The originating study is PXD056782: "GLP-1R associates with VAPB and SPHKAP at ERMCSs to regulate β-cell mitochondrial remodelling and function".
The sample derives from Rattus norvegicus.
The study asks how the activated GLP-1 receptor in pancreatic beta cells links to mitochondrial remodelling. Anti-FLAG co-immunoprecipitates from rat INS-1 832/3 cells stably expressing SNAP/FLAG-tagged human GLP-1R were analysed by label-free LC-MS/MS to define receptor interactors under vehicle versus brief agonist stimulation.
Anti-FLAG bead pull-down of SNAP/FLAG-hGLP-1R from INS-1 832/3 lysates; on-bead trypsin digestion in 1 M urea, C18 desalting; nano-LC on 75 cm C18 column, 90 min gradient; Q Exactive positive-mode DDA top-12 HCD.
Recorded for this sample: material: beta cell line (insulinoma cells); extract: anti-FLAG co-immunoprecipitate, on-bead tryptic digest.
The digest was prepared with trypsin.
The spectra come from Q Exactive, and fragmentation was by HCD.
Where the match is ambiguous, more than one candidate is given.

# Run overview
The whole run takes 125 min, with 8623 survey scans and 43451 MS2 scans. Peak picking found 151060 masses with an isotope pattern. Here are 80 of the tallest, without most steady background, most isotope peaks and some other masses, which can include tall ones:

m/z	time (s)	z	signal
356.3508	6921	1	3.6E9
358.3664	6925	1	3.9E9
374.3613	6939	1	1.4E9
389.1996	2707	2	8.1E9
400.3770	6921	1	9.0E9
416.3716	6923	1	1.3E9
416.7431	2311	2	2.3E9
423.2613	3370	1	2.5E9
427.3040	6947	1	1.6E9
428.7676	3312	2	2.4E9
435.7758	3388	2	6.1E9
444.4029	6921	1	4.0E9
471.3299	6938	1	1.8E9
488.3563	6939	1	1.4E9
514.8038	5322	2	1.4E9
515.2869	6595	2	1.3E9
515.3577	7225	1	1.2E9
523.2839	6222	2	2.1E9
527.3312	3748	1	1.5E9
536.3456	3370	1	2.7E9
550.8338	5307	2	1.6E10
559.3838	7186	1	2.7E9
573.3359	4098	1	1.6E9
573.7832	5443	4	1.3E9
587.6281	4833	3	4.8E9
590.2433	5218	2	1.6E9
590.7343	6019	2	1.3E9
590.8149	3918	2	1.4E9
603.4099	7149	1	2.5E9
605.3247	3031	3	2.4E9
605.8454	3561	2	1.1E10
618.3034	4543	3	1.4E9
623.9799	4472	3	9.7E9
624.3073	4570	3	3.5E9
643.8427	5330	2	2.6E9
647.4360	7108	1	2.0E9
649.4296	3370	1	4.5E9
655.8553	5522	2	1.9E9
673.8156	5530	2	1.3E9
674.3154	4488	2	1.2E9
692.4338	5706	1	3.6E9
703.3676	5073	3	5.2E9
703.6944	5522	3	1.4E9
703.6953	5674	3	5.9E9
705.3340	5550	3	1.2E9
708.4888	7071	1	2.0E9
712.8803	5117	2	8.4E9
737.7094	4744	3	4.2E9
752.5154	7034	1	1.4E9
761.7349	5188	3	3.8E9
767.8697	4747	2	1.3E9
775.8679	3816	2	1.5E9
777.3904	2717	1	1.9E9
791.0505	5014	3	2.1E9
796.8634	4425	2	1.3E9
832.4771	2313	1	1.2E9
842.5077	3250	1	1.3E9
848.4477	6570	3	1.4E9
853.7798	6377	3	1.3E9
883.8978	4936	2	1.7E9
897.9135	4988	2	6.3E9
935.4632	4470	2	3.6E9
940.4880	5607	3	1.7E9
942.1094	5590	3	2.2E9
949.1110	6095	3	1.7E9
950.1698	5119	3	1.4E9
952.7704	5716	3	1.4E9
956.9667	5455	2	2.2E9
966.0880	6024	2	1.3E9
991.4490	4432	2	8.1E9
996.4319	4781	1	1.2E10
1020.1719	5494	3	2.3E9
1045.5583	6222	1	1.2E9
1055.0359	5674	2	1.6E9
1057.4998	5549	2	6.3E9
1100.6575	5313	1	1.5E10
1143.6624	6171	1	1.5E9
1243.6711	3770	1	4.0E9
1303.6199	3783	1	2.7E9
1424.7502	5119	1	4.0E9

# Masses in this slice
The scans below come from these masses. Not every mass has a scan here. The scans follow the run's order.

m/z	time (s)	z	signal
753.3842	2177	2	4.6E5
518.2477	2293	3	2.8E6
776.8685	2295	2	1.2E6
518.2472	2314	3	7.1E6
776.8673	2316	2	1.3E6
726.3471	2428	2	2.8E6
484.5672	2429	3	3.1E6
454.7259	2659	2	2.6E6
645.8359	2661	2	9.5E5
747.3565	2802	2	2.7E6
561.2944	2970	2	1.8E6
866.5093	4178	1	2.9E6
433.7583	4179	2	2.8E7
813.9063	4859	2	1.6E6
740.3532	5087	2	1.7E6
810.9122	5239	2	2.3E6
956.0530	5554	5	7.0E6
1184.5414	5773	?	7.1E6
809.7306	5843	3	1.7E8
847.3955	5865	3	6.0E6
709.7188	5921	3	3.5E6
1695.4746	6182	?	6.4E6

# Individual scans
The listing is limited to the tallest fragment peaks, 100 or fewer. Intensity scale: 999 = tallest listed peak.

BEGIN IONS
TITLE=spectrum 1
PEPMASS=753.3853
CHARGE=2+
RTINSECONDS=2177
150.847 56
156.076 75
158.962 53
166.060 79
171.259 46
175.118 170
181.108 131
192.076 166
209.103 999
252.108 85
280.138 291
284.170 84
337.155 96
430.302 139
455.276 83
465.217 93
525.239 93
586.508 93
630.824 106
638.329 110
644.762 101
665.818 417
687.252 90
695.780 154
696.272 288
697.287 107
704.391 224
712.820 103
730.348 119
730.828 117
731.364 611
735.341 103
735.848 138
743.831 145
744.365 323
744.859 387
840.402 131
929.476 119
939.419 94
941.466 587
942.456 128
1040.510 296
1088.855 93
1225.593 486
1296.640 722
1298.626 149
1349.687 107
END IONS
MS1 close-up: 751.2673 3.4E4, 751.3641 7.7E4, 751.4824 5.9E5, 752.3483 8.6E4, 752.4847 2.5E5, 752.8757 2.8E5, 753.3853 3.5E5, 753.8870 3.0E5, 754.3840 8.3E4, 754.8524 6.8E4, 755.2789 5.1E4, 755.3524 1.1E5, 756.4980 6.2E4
Best candidate: AHAGQVTCVAASPHR as its M+1 isotope (prob. 0.90)
Peak identities:
| m/z | ion |
|---|---|
| 175.118 | y1 |
| 638.329 | y6 |
| 840.402 | y8 |
| 941.466 | y9 |
| 1040.510 | y10 |
| 1225.593 | y12 |
| 1296.640 | y13 |
| 209.103 | b2 |
| 280.138 | b3 |
| 337.155 | b4 |
| 465.217 | b5 |
| 665.818 | b14(2+) |
| 181.108 | a2 |
| 744.365 | p-NH3(2+) |

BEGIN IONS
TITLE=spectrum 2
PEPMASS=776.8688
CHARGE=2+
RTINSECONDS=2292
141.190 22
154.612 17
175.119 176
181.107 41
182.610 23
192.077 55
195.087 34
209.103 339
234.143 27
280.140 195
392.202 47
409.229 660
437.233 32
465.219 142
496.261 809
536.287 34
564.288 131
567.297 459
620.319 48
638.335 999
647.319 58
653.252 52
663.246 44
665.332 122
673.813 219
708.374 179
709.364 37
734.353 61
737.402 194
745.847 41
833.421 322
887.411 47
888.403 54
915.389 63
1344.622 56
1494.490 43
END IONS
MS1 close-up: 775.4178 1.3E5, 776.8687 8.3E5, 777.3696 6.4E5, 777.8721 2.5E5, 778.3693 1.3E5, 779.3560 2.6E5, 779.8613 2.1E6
Best candidate: AHAGQVTC[Trioxidation]VAASPHR (prob. 0.90)
Peak identities:
| m/z | ion |
|---|---|
| 175.119 | y1 |
| 409.229 | y3 |
| 496.261 | y4 |
| 567.297 | y5 |
| 638.335 | y6 |
| 737.402 | y7 |
| 888.403 | y8 |
| 1344.622 | y13 |
| 209.103 | b2 |
| 280.140 | b3 |
| 465.219 | b5 |
| 564.288 | b6 |
| 665.332 | b7 |
| 915.389 | b9 |
| 392.202 | y3-NH3 |
| 620.319 | y6-H2O |
| 647.319 | b7-H2O |
| 181.107 | a2 |

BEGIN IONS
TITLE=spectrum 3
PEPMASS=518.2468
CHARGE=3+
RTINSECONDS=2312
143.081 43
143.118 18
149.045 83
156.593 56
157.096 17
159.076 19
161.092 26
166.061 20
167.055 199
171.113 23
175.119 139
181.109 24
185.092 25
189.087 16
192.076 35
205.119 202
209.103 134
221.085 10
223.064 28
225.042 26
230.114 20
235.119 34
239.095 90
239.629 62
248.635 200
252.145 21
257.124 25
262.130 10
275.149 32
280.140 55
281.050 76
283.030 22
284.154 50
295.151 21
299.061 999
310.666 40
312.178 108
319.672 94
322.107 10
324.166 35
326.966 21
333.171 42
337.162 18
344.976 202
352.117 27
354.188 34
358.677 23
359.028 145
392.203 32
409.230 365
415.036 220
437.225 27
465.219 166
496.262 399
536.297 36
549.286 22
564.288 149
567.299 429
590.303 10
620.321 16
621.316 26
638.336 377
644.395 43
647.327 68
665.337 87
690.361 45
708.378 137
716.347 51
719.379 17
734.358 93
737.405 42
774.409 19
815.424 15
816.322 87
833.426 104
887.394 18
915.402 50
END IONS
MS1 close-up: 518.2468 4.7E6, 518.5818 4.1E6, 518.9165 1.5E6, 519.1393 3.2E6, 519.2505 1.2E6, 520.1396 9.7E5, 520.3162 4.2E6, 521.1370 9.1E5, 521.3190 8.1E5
Same neutral mass as scan 2, in a different charge state and at about the same time. The peaks in common include that scan's b7, b9, y1, y3, y4, y5, y6 and y7.
Best candidate: AHAGQVTC[Trioxidation]VAASPHR (prob. 0.90)
Peak identities:
| m/z | ion |
|---|---|
| 175.119 | y1 |
| 312.178 | y2 |
| 156.593 | y2(2+) |
| 409.230 | y3 |
| 205.119 | y3(2+) |
| 496.262 | y4 |
| 248.635 | y4(2+) |
| 567.299 | y5 |
| 284.154 | y5(2+) |
| 638.336 | y6 |
| 319.672 | y6(2+) |
| 737.405 | y7 |
| 209.103 | b2 |
| 280.140 | b3 |
| 337.162 | b4 |
| 465.219 | b5 |
| 564.288 | b6 |
| 665.337 | b7 |
| 333.171 | b7(2+) |
| 816.322 | b8 |
| 915.402 | b9 |
| 295.151 | y2-NH3 |
| 392.203 | y3-NH3 |
| 239.629 | y4-H2O(2+) |
| 549.286 | y5-H2O |
| 275.149 | y5-H2O(2+) |
| 620.321 | y6-H2O |
| 621.316 | y6-NH3 |
| 310.666 | y6-H2O(2+) |
| 262.130 | b3-H2O |
| 647.327 | b7-H2O |
| 324.166 | b7-H2O(2+) |
| 181.109 | a2 |
| 252.145 | a3 |
| 437.225 | a5 |
| 536.297 | a6 |
| 143.081 | internal AA |
| 143.118 | internal VA-CO |
| 157.096 | internal SP-CO |
| 159.076 | internal AS |
| 171.113 | internal VA |
| 185.092 | internal SP |
| 230.114 | internal AAS |
| 235.119 | internal PH |
| 257.124 | internal AGQ |
| 322.107 | internal C[Trioxidation]VA |
| 352.117 | internal VTC[Trioxidation] |

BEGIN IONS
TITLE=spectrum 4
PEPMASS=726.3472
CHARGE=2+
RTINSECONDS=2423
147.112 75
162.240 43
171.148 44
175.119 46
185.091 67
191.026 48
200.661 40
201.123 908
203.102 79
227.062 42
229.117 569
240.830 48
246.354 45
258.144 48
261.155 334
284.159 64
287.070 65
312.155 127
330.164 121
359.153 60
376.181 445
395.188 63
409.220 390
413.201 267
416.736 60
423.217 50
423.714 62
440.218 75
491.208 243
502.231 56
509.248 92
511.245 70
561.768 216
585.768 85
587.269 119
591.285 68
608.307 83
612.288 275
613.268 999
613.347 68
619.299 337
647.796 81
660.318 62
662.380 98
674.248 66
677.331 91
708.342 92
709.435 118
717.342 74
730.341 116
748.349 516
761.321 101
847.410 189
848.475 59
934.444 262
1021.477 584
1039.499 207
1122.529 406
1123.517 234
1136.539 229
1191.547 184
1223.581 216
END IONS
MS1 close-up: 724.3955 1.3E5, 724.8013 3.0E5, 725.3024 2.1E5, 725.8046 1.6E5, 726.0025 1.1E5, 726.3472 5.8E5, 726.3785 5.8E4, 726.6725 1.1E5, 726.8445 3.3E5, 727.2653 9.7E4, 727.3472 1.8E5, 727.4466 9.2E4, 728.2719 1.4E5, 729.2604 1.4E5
Best candidate: DLTTSSVEKDN[Deamidated]GGK (prob. 0.99)
Peak identities:
| m/z | ion |
|---|---|
| 147.112 | y1 |
| 261.155 | y3 |
| 376.181 | y4 |
| 491.208 | y5 |
| 619.299 | y6 |
| 748.349 | y7 |
| 847.410 | y8 |
| 934.444 | y9 |
| 1021.477 | y10 |
| 511.245 | y10(2+) |
| 1122.529 | y11 |
| 561.768 | y11(2+) |
| 1223.581 | y12 |
| 612.288 | y12(2+) |
| 229.117 | b2 |
| 330.164 | b3 |
| 1191.547 | b11 |
| 359.153 | y4-NH3 |
| 730.341 | y7-H2O |
| 502.231 | y10-H2O(2+) |
| 660.318 | y13-NH3(2+) |
| 312.155 | b3-H2O |
| 413.201 | b4-H2O |
| 587.269 | b6-H2O |
| 201.123 | a2 |
| 717.342 | p-H2O(2+) |
| 185.091 | internal TT-H2O |
| 203.102 | internal TT |
| 258.144 | internal EK |

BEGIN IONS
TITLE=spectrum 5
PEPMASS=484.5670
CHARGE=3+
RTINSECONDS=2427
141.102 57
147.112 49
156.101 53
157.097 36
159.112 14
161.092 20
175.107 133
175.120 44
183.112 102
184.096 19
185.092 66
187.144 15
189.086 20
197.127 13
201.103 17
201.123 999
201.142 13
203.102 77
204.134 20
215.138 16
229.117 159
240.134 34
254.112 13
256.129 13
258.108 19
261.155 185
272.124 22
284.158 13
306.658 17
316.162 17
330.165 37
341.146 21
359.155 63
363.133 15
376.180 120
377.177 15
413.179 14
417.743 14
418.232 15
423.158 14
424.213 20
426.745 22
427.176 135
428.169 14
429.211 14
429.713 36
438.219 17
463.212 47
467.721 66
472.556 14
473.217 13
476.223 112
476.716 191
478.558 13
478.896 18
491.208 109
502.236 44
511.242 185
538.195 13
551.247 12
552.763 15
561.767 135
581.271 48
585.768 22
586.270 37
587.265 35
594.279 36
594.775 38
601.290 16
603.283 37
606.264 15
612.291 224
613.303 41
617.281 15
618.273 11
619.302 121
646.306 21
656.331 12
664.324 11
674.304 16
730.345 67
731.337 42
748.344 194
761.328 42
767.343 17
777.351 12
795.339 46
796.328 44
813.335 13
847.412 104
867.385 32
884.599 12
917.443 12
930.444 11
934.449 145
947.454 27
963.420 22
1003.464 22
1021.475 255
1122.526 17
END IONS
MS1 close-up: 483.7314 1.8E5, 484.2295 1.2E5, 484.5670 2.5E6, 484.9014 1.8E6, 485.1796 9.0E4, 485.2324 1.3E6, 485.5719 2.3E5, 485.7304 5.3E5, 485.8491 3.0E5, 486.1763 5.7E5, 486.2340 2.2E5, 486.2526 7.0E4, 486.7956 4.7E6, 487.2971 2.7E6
Same neutral mass as scan 4, in a different charge state and at about the same time. The peaks in common include scan 4's y7, y8, y9, y10, y10(2+), y11, y11(2+) and y12(2+).
Best candidate: DLTTSSVEKDN[Deamidated]GGK (prob. 0.99)
Peak identities:
| m/z | ion |
|---|---|
| 147.112 | y1 |
| 204.134 | y2 |
| 261.155 | y3 |
| 376.180 | y4 |
| 491.208 | y5 |
| 619.302 | y6 |
| 748.344 | y7 |
| 847.412 | y8 |
| 424.213 | y8(2+) |
| 934.449 | y9 |
| 467.721 | y9(2+) |
| 1021.475 | y10 |
| 511.242 | y10(2+) |
| 1122.526 | y11 |
| 561.767 | y11(2+) |
| 612.291 | y12(2+) |
| 229.117 | b2 |
| 330.165 | b3 |
| 359.155 | y4-NH3 |
| 601.290 | y6-H2O |
| 1003.464 | y10-H2O |
| 502.236 | y10-H2O(2+) |
| 552.763 | y11-H2O(2+) |
| 603.283 | y12-H2O(2+) |
| 587.265 | b6-H2O |
| 201.123 | a2 |
| 478.558 | p-H2O(3+) |
| 478.896 | p-NH3(3+) |
| 161.092 | internal TS-CO |
| 175.107 | internal TT-CO |
| 185.092 | internal TT-H2O |
| 187.144 | internal LT-CO |
| 189.086 | internal TS |
| 197.127 | internal LT-H2O |
| 203.102 | internal TT |
| 215.138 | internal LT |

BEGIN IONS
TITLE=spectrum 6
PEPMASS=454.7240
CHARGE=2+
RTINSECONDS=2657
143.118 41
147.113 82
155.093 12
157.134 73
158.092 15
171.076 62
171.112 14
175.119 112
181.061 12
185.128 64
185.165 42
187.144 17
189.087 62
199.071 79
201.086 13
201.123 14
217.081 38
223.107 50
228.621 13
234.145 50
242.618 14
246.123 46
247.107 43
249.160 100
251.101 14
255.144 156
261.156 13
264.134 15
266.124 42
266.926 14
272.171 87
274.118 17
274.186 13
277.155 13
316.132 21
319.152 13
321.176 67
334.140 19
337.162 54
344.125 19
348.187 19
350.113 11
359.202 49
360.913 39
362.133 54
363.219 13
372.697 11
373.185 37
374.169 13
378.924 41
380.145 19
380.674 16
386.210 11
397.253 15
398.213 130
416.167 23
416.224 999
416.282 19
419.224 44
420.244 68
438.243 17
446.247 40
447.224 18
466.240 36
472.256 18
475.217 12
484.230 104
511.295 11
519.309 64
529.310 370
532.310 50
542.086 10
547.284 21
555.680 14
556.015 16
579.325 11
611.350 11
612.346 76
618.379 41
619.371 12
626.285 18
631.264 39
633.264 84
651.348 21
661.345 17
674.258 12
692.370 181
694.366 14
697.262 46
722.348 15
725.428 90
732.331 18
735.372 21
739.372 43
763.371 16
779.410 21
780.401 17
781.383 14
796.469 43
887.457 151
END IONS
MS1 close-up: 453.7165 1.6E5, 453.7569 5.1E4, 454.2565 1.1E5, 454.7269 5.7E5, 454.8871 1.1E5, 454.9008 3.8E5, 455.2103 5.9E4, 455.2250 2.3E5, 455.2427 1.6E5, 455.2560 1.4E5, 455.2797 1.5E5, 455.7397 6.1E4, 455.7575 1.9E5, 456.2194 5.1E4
Best candidate: ESYIGSPR (prob. 0.90)
Peak identities:
| m/z | ion |
|---|---|
| 175.119 | y1 |
| 272.171 | y2 |
| 359.202 | y3 |
| 416.224 | y4 |
| 529.310 | y5 |
| 692.370 | y6 |
| 779.410 | y7 |
| 217.081 | b2 |
| 380.145 | b3 |
| 158.092 | y1-NH3 |
| 255.144 | y2-NH3 |
| 398.213 | y4-H2O |
| 511.295 | y5-H2O |
| 199.071 | b2-H2O |
| 362.133 | b3-H2O |
| 475.217 | b4-H2O |
| 189.087 | a2 |
| 143.118 | internal IG-CO |
| 171.112 | internal IG |
| 223.107 | internal SY-CO |
| 249.160 | internal YI-CO |
| 251.101 | internal SY |
| 277.155 | internal YI |

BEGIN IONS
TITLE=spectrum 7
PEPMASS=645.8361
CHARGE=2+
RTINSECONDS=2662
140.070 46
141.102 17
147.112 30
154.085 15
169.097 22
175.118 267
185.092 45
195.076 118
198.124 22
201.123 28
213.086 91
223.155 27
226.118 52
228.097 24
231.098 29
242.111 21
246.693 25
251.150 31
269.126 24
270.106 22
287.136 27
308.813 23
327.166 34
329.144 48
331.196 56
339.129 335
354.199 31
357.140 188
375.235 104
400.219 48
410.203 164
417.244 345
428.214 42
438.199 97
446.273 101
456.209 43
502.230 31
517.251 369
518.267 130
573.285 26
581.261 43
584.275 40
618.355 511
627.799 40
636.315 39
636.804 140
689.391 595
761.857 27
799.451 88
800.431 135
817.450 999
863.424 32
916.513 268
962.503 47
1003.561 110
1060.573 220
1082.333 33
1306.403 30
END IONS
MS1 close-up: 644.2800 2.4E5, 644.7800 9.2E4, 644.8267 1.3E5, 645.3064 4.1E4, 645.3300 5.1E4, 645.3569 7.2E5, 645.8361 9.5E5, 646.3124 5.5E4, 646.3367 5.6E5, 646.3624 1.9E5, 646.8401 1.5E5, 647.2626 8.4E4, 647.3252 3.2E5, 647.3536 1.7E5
Best candidate: ETGSVQATAATVR (prob. 0.99)
Peak identities:
| m/z | ion |
|---|---|
| 175.118 | y1 |
| 375.235 | y3 |
| 446.273 | y4 |
| 618.355 | y6 |
| 689.391 | y7 |
| 817.450 | y8 |
| 916.513 | y9 |
| 1003.561 | y10 |
| 1060.573 | y11 |
| 231.098 | b2 |
| 800.431 | y8-NH3 |
| 400.219 | y8-H2O(2+) |
| 213.086 | b2-H2O |
| 270.106 | b3-H2O |
| 357.140 | b4-H2O |
| 456.209 | b5-H2O |
| 201.123 | internal TV |

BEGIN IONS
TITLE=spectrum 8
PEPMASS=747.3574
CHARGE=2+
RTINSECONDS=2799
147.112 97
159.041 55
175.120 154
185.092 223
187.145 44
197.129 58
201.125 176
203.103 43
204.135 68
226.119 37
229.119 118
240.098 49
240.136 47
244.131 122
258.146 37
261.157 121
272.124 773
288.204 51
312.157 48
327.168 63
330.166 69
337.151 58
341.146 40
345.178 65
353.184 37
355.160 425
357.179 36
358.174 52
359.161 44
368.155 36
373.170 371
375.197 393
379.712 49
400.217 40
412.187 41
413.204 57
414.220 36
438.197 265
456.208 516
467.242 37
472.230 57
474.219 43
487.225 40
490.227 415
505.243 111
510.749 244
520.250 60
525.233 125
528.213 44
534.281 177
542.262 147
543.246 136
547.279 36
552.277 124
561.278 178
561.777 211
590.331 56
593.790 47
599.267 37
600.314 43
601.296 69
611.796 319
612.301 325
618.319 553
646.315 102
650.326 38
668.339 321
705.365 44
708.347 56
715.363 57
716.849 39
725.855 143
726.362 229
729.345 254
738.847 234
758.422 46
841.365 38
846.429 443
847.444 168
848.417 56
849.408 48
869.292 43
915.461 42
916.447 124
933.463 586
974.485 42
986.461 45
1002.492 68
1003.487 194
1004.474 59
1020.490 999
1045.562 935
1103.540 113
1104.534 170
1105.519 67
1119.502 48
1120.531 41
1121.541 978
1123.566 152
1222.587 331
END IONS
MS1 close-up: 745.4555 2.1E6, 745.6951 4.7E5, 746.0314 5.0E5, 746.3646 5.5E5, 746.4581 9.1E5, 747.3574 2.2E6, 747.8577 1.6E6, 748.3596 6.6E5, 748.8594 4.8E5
Against scan 5, this peptide measures about 42.02 Da heavier. The peaks in common include scan 5's y1, y2 and y3.
Best candidate: [Carbamyl]-DLTTSSVEKDNGGK (prob. 0.90)
Peak identities:
| m/z | ion |
|---|---|
| 147.112 | y1 |
| 204.135 | y2 |
| 261.157 | y3 |
| 375.197 | y4 |
| 490.227 | y5 |
| 618.319 | y6 |
| 846.429 | y8 |
| 933.463 | y9 |
| 467.242 | y9(2+) |
| 1020.490 | y10 |
| 510.749 | y10(2+) |
| 1121.541 | y11 |
| 561.278 | y11(2+) |
| 1222.587 | y12 |
| 611.796 | y12(2+) |
| 668.339 | y13(2+) |
| 159.041 | b1 |
| 272.124 | b2 |
| 373.170 | b3 |
| 474.219 | b4 |
| 1004.474 | b9 |
| 1119.502 | b10 |
| 358.174 | y4-NH3 |
| 600.314 | y6-H2O |
| 601.296 | y6-NH3 |
| 915.461 | y9-H2O |
| 916.447 | y9-NH3 |
| 1002.492 | y10-H2O |
| 1103.540 | y11-H2O |
| 552.277 | y11-H2O(2+) |
| 355.160 | b3-H2O |
| 456.208 | b4-H2O |
| 543.246 | b5-H2O |
| 729.345 | b7-H2O |
| 244.131 | a2 |
| 345.178 | a3 |
| 738.847 | p-NH3(2+) |
| 185.092 | internal TT-H2O |
| 201.125 | internal VE-CO |
| 203.103 | internal TT |
| 229.119 | internal VE |
| 240.136 | internal EK-H2O |
| 258.146 | internal EK |
| 561.777 | y11(2+)+i |
| 612.301 | y12(2+)+i |

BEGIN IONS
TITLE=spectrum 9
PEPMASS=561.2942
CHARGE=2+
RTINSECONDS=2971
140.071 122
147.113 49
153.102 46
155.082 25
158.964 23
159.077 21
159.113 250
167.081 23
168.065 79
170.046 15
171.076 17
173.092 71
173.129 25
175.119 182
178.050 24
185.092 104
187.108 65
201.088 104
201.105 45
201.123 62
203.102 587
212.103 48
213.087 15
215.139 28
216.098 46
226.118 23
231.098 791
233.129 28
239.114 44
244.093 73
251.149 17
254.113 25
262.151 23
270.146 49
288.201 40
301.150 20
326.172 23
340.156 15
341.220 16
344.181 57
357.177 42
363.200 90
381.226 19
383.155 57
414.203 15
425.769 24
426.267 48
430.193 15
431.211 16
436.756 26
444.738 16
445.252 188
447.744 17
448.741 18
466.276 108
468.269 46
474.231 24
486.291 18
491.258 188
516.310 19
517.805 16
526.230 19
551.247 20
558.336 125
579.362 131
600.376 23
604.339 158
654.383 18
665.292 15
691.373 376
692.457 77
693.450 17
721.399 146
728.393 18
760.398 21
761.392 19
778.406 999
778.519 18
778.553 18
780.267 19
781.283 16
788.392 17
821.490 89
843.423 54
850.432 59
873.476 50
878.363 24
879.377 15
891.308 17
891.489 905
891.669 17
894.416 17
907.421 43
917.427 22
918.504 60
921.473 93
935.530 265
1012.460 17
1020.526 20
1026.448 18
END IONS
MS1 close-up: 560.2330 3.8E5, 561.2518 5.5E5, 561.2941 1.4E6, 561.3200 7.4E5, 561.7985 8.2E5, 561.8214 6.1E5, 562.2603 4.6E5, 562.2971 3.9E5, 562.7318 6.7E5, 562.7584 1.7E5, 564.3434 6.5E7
Best candidate: TELSSLQTSR (prob. 0.99)
Peak identities:
| m/z | ion |
|---|---|
| 175.119 | y1 |
| 262.151 | y2 |
| 363.200 | y3 |
| 491.258 | y4 |
| 604.339 | y5 |
| 691.373 | y6 |
| 778.406 | y7 |
| 891.489 | y8 |
| 1020.526 | y9 |
| 231.098 | b2 |
| 344.181 | b3 |
| 431.211 | b4 |
| 474.231 | y4-NH3 |
| 760.398 | y7-H2O |
| 873.476 | y8-H2O |
| 213.087 | b2-H2O |
| 326.172 | b3-H2O |
| 203.102 | a2 |
| 173.129 | internal LS-CO |
| 201.123 | internal LS |

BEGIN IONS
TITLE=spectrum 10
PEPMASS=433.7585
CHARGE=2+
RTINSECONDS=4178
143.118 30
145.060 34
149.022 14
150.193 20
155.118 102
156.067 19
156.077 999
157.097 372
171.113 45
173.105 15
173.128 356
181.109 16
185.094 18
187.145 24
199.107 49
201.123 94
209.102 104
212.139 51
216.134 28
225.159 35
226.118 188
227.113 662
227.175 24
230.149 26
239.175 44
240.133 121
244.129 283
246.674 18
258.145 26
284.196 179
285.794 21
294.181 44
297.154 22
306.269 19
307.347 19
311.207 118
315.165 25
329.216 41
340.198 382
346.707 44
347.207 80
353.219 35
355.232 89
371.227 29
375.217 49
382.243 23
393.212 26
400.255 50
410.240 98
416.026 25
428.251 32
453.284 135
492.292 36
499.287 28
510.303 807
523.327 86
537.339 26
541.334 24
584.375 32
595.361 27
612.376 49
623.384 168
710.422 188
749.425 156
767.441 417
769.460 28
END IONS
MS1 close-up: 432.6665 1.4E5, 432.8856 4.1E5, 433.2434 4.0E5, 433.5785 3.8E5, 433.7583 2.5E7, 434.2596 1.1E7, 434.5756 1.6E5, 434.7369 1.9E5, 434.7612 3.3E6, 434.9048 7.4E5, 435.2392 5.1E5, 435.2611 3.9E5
Best candidate: VGSLGLLAH (prob. 0.99)
Peak identities:
| m/z | ion |
|---|---|
| 156.077 | y1 |
| 227.113 | y2 |
| 340.198 | y3 |
| 453.284 | y4 |
| 510.303 | y5 |
| 623.384 | y6 |
| 710.422 | y7 |
| 767.441 | y8 |
| 157.097 | b2 |
| 244.129 | b3 |
| 209.102 | y2-H2O |
| 346.707 | y7-H2O(2+) |
| 749.425 | y8-H2O |
| 375.217 | y8-H2O(2+) |
| 226.118 | b3-H2O |
| 216.134 | a3 |
| 143.118 | internal LG-CO |
| 145.060 | internal GS |
| 171.113 | internal LG |
| 173.128 | internal SL-CO |
| 201.123 | internal SL |
| 227.175 | internal LL |
| 240.133 | internal GSL-H2O |
| 258.145 | internal GSL |
| 284.196 | internal LGL |
| 315.165 | internal GSLG |
| 355.232 | internal GLLA |
| 371.227 | internal SLGL |

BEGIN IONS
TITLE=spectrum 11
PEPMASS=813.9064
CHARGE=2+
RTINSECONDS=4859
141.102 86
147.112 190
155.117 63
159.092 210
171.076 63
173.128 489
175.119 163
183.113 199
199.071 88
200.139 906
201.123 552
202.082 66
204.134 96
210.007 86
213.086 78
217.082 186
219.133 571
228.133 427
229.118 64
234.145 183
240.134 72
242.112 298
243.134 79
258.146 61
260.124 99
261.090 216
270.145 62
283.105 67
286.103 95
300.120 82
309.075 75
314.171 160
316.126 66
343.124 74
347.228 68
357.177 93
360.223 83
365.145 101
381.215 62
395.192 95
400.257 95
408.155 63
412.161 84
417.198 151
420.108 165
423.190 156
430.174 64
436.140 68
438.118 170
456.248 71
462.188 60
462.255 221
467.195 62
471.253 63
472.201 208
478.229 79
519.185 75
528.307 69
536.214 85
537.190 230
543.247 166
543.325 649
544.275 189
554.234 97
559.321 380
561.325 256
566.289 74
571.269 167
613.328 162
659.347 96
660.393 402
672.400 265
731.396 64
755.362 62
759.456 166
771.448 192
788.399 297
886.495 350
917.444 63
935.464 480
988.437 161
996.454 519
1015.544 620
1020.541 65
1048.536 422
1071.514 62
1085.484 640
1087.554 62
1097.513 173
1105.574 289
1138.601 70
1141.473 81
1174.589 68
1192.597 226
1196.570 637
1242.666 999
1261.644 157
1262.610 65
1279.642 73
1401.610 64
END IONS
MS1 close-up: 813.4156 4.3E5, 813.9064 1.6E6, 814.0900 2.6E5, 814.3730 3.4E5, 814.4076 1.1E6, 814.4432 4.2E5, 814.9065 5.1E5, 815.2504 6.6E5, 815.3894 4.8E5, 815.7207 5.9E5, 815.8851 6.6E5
Best candidate: KATVQMEFLGSSETV (prob. 0.99)
Peak identities:
| m/z | ion |
|---|---|
| 219.133 | y2 |
| 200.139 | b2 |
| 400.257 | b4 |
| 528.307 | b5 |
| 659.347 | b6 |
| 788.399 | b7 |
| 935.464 | b8 |
| 1048.536 | b9 |
| 1105.574 | b10 |
| 1192.597 | b11 |
| 1279.642 | b12 |
| 755.362 | b14(2+) |
| 201.123 | y2-H2O |
| 417.198 | y4-H2O |
| 183.113 | b2-NH3 |
| 917.444 | b8-H2O |
| 1087.554 | b10-H2O |
| 544.275 | b10-H2O(2+) |
| 1174.589 | b11-H2O |
| 1261.644 | b12-H2O |
| 1262.610 | b12-NH3 |
| 240.134 | internal LGS-H2O |
| 258.146 | internal LGS |
| 408.155 | internal MEF |
| 536.214 | internal QMEF |

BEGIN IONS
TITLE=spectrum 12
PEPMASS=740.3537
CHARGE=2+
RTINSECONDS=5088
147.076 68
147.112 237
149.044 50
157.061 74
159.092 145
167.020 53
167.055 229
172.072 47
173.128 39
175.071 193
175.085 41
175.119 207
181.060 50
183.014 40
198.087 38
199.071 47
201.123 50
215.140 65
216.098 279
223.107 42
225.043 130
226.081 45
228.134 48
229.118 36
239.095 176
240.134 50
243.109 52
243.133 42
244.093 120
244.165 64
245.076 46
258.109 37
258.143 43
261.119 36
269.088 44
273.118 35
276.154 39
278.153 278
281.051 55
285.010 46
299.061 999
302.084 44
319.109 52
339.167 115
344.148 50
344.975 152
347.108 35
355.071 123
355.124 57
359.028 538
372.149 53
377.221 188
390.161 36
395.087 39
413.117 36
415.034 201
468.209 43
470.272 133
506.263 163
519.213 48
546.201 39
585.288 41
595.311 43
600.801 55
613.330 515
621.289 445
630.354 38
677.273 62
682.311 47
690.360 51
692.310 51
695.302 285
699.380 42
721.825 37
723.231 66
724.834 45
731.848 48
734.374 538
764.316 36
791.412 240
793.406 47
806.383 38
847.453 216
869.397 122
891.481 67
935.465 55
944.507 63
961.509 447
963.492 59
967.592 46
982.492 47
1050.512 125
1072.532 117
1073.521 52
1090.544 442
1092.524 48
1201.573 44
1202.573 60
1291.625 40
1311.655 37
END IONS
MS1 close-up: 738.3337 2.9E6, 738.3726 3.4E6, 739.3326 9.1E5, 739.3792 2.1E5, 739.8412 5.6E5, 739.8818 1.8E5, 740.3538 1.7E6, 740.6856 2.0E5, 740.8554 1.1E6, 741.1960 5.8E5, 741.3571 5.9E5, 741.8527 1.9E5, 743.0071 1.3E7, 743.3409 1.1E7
Best candidate: SSSQENLLDEVMK (prob. 0.99)
Peak identities:
| m/z | ion |
|---|---|
| 147.112 | y1 |
| 278.153 | y2 |
| 377.221 | y3 |
| 506.263 | y4 |
| 621.289 | y5 |
| 734.374 | y6 |
| 847.453 | y7 |
| 961.509 | y8 |
| 1090.544 | y9 |
| 175.071 | b2 |
| 390.161 | b4 |
| 1072.532 | y9-H2O |
| 1073.521 | y9-NH3 |
| 1201.573 | y10-NH3 |
| 600.801 | y10-H2O(2+) |
| 157.061 | b2-H2O |
| 244.093 | b3-H2O |
| 372.149 | b4-H2O |
| 147.076 | a2 |
| 344.148 | internal DEV |
| 1202.573 | y10-NH3+i |

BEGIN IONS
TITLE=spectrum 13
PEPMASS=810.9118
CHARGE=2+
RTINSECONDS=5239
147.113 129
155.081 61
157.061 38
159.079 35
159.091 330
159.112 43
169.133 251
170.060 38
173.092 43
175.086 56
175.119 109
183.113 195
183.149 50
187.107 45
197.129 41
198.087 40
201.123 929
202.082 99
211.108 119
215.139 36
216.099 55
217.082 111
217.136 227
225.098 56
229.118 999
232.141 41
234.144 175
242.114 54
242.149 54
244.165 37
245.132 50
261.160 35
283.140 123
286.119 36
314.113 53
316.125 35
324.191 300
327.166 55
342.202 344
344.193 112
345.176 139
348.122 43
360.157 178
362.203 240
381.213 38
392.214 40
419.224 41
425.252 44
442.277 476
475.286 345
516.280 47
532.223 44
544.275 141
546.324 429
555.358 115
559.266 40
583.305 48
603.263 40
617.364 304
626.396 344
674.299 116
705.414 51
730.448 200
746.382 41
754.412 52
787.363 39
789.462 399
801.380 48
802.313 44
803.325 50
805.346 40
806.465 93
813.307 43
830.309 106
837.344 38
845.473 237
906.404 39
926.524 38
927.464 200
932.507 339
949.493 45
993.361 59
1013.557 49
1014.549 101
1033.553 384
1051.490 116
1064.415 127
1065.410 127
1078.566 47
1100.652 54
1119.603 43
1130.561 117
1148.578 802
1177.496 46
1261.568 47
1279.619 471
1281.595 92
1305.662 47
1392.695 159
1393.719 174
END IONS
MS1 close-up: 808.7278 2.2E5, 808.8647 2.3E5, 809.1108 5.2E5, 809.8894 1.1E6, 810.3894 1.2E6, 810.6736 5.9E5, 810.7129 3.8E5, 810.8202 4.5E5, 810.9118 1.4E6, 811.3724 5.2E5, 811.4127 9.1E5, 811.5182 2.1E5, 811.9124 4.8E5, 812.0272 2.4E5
Best candidate: EVLMDTSDLAALQSK (prob. 0.99)
Peak identities:
| m/z | ion |
|---|---|
| 147.113 | y1 |
| 234.144 | y2 |
| 362.203 | y3 |
| 475.286 | y4 |
| 546.324 | y5 |
| 617.364 | y6 |
| 730.448 | y7 |
| 845.473 | y8 |
| 932.507 | y9 |
| 1033.553 | y10 |
| 1148.578 | y11 |
| 1279.619 | y12 |
| 1392.695 | y13 |
| 746.382 | y14(2+) |
| 229.118 | b2 |
| 342.202 | b3 |
| 344.193 | y3-H2O |
| 345.176 | y3-NH3 |
| 1130.561 | y11-H2O |
| 211.108 | b2-H2O |
| 324.191 | b3-H2O |
| 201.123 | a2 |
| 198.087 | internal QS-H2O |
| 216.099 | internal QS |
| 217.082 | internal DT |
| 217.136 | internal LM-CO |
| 242.149 | internal LQ |
| 245.132 | internal LM |
| 348.122 | internal MDT |
| 360.157 | internal LMD |

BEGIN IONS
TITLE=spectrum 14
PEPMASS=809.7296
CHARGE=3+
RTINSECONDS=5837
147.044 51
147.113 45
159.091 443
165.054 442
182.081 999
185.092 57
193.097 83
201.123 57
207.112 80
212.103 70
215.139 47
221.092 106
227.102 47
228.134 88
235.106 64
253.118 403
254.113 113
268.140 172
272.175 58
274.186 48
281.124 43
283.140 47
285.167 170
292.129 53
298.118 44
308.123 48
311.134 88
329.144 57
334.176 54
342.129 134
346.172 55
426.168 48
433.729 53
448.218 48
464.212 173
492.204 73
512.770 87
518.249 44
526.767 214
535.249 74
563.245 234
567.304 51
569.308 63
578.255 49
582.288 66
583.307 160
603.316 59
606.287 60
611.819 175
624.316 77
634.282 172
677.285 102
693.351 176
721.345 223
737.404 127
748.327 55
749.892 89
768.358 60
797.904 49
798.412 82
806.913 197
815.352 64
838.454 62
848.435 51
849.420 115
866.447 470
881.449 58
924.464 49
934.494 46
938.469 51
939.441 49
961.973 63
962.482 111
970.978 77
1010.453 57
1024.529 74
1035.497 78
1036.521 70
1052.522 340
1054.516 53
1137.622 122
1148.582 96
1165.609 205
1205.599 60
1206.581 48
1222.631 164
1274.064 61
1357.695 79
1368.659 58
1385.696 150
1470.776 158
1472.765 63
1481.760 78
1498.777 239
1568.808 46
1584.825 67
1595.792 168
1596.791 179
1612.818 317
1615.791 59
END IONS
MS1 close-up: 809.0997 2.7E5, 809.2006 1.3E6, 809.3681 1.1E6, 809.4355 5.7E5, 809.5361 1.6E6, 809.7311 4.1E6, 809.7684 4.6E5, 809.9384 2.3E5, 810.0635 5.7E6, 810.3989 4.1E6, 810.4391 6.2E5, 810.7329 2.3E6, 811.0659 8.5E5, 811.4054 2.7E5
Best candidate: TTSGYAGGLSSSYGGLTSPGFRFR as its M+1 isotope (prob. 0.60); none of these (prob. 0.40)
Peak identities:
| m/z | ion |
|---|---|
| 866.447 | y7 |
| 433.729 | y7(2+) |
| 1137.622 | y10 |
| 569.308 | y10(2+) |
| 1357.695 | y12 |
| 848.435 | y7-H2O |
| 849.420 | y7-NH3 |
| 185.092 | b2-H2O |
| 329.144 | b4-H2O |
| 492.204 | b5-H2O |
| 563.245 | b6-H2O |
| 677.285 | b8-H2O |

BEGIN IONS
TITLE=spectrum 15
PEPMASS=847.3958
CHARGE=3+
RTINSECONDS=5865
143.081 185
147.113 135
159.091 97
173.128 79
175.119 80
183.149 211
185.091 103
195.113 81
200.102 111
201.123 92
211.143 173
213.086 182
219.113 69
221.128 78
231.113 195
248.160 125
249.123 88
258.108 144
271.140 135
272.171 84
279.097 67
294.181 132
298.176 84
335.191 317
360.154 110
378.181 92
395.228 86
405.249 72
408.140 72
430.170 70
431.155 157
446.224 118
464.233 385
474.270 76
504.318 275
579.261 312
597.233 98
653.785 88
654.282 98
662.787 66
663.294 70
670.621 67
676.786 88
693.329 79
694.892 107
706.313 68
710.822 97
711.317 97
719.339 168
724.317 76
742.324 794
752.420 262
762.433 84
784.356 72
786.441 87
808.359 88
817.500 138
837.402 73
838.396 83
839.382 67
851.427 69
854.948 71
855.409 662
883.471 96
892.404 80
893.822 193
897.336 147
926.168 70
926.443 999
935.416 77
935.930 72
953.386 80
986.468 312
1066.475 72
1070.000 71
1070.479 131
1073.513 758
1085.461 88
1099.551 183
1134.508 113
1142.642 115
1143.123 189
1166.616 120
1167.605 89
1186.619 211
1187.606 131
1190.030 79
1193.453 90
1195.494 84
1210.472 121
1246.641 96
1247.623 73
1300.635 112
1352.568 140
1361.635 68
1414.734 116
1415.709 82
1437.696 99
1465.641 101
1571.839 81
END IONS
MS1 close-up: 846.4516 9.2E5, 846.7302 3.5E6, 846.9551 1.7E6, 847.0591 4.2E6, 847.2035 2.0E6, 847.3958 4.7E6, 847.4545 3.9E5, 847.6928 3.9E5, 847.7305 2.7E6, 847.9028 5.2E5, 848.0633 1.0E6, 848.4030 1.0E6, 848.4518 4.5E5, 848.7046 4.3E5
Best candidate: AAQECSISPLCHNLFALYDESTK (prob. 0.99)
Peak identities:
| m/z | ion |
|---|---|
| 147.113 | y1 |
| 248.160 | y2 |
| 335.191 | y3 |
| 464.233 | y4 |
| 579.261 | y5 |
| 742.324 | y6 |
| 855.409 | y7 |
| 926.443 | y8 |
| 1073.513 | y9 |
| 1300.635 | y11 |
| 1437.696 | y12 |
| 143.081 | b2 |
| 271.140 | b3 |
| 446.224 | y4-H2O |
| 724.317 | y6-H2O |
| 837.402 | y7-H2O |
| 298.176 | internal ISP |
| 408.140 | internal YDE |

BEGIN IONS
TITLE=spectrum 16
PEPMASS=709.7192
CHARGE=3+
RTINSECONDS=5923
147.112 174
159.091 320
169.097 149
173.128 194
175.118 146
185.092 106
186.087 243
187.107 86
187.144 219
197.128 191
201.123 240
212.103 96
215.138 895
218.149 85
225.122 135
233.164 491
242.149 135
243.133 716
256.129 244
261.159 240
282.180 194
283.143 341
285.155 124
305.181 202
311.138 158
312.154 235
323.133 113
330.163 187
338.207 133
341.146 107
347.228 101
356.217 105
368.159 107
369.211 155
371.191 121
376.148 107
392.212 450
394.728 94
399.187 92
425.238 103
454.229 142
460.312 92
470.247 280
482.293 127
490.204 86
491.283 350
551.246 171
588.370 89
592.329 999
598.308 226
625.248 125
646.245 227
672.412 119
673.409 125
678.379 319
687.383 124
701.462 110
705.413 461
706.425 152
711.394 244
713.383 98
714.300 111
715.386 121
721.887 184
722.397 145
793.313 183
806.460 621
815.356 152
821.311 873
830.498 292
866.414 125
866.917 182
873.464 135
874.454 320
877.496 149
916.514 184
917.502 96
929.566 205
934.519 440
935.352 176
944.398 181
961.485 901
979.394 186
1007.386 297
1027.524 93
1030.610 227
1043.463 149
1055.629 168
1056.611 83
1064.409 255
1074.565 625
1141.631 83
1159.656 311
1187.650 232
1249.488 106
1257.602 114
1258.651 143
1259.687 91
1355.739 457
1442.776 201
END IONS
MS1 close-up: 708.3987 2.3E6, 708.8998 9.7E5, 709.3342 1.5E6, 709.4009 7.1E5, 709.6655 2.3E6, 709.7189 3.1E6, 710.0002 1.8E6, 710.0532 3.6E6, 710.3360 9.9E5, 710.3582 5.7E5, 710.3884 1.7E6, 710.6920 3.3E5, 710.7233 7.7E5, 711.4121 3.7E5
Best candidate: ELLESISPALLSYLQGHTR (prob. 0.99)
Peak identities:
| m/z | ion |
|---|---|
| 175.118 | y1 |
| 470.247 | y4 |
| 598.308 | y5 |
| 711.394 | y6 |
| 874.454 | y7 |
| 961.485 | y8 |
| 1074.565 | y9 |
| 1187.650 | y10 |
| 1355.739 | y12 |
| 678.379 | y12(2+) |
| 1442.776 | y13 |
| 721.887 | y13(2+) |
| 243.133 | b2 |
| 356.217 | b3 |
| 713.383 | y13-NH3(2+) |
| 225.122 | b2-H2O |
| 338.207 | b3-H2O |
| 917.502 | b17-H2O(2+) |
| 215.138 | a2 |
| 256.129 | internal SPA |
| 282.180 | internal PAL |
| 312.154 | internal LES-H2O |
| 330.163 | internal LES |
| 369.211 | internal ISPA |
| 482.293 | internal PALLS |

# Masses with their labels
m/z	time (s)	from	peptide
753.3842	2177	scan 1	AHAGQVTCVAASPHR as its M+1 isotope
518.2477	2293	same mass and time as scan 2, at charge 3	AHAGQVTC[Trioxidation]VAASPHR
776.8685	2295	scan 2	AHAGQVTC[Trioxidation]VAASPHR
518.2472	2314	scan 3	AHAGQVTC[Trioxidation]VAASPHR
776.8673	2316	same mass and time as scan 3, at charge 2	AHAGQVTC[Trioxidation]VAASPHR
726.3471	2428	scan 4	DLTTSSVEKDN[Deamidated]GGK
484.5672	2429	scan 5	DLTTSSVEKDN[Deamidated]GGK
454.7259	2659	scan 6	ESYIGSPR
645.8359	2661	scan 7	ETGSVQATAATVR
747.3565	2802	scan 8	[Carbamyl]-DLTTSSVEKDNGGK
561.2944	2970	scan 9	TELSSLQTSR
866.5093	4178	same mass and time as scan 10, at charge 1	VGSLGLLAH
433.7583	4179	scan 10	VGSLGLLAH
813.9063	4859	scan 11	KATVQMEFLGSSETV
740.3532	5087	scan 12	SSSQENLLDEVMK
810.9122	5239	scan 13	EVLMDTSDLAALQSK
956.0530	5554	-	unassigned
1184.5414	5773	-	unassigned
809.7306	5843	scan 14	TTSGYAGGLSSSYGGLTSPGFRFR as its M+1 isotope (uncertain)
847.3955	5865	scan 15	AAQECSISPLCHNLFALYDESTK
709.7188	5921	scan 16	ELLESISPALLSYLQGHTR
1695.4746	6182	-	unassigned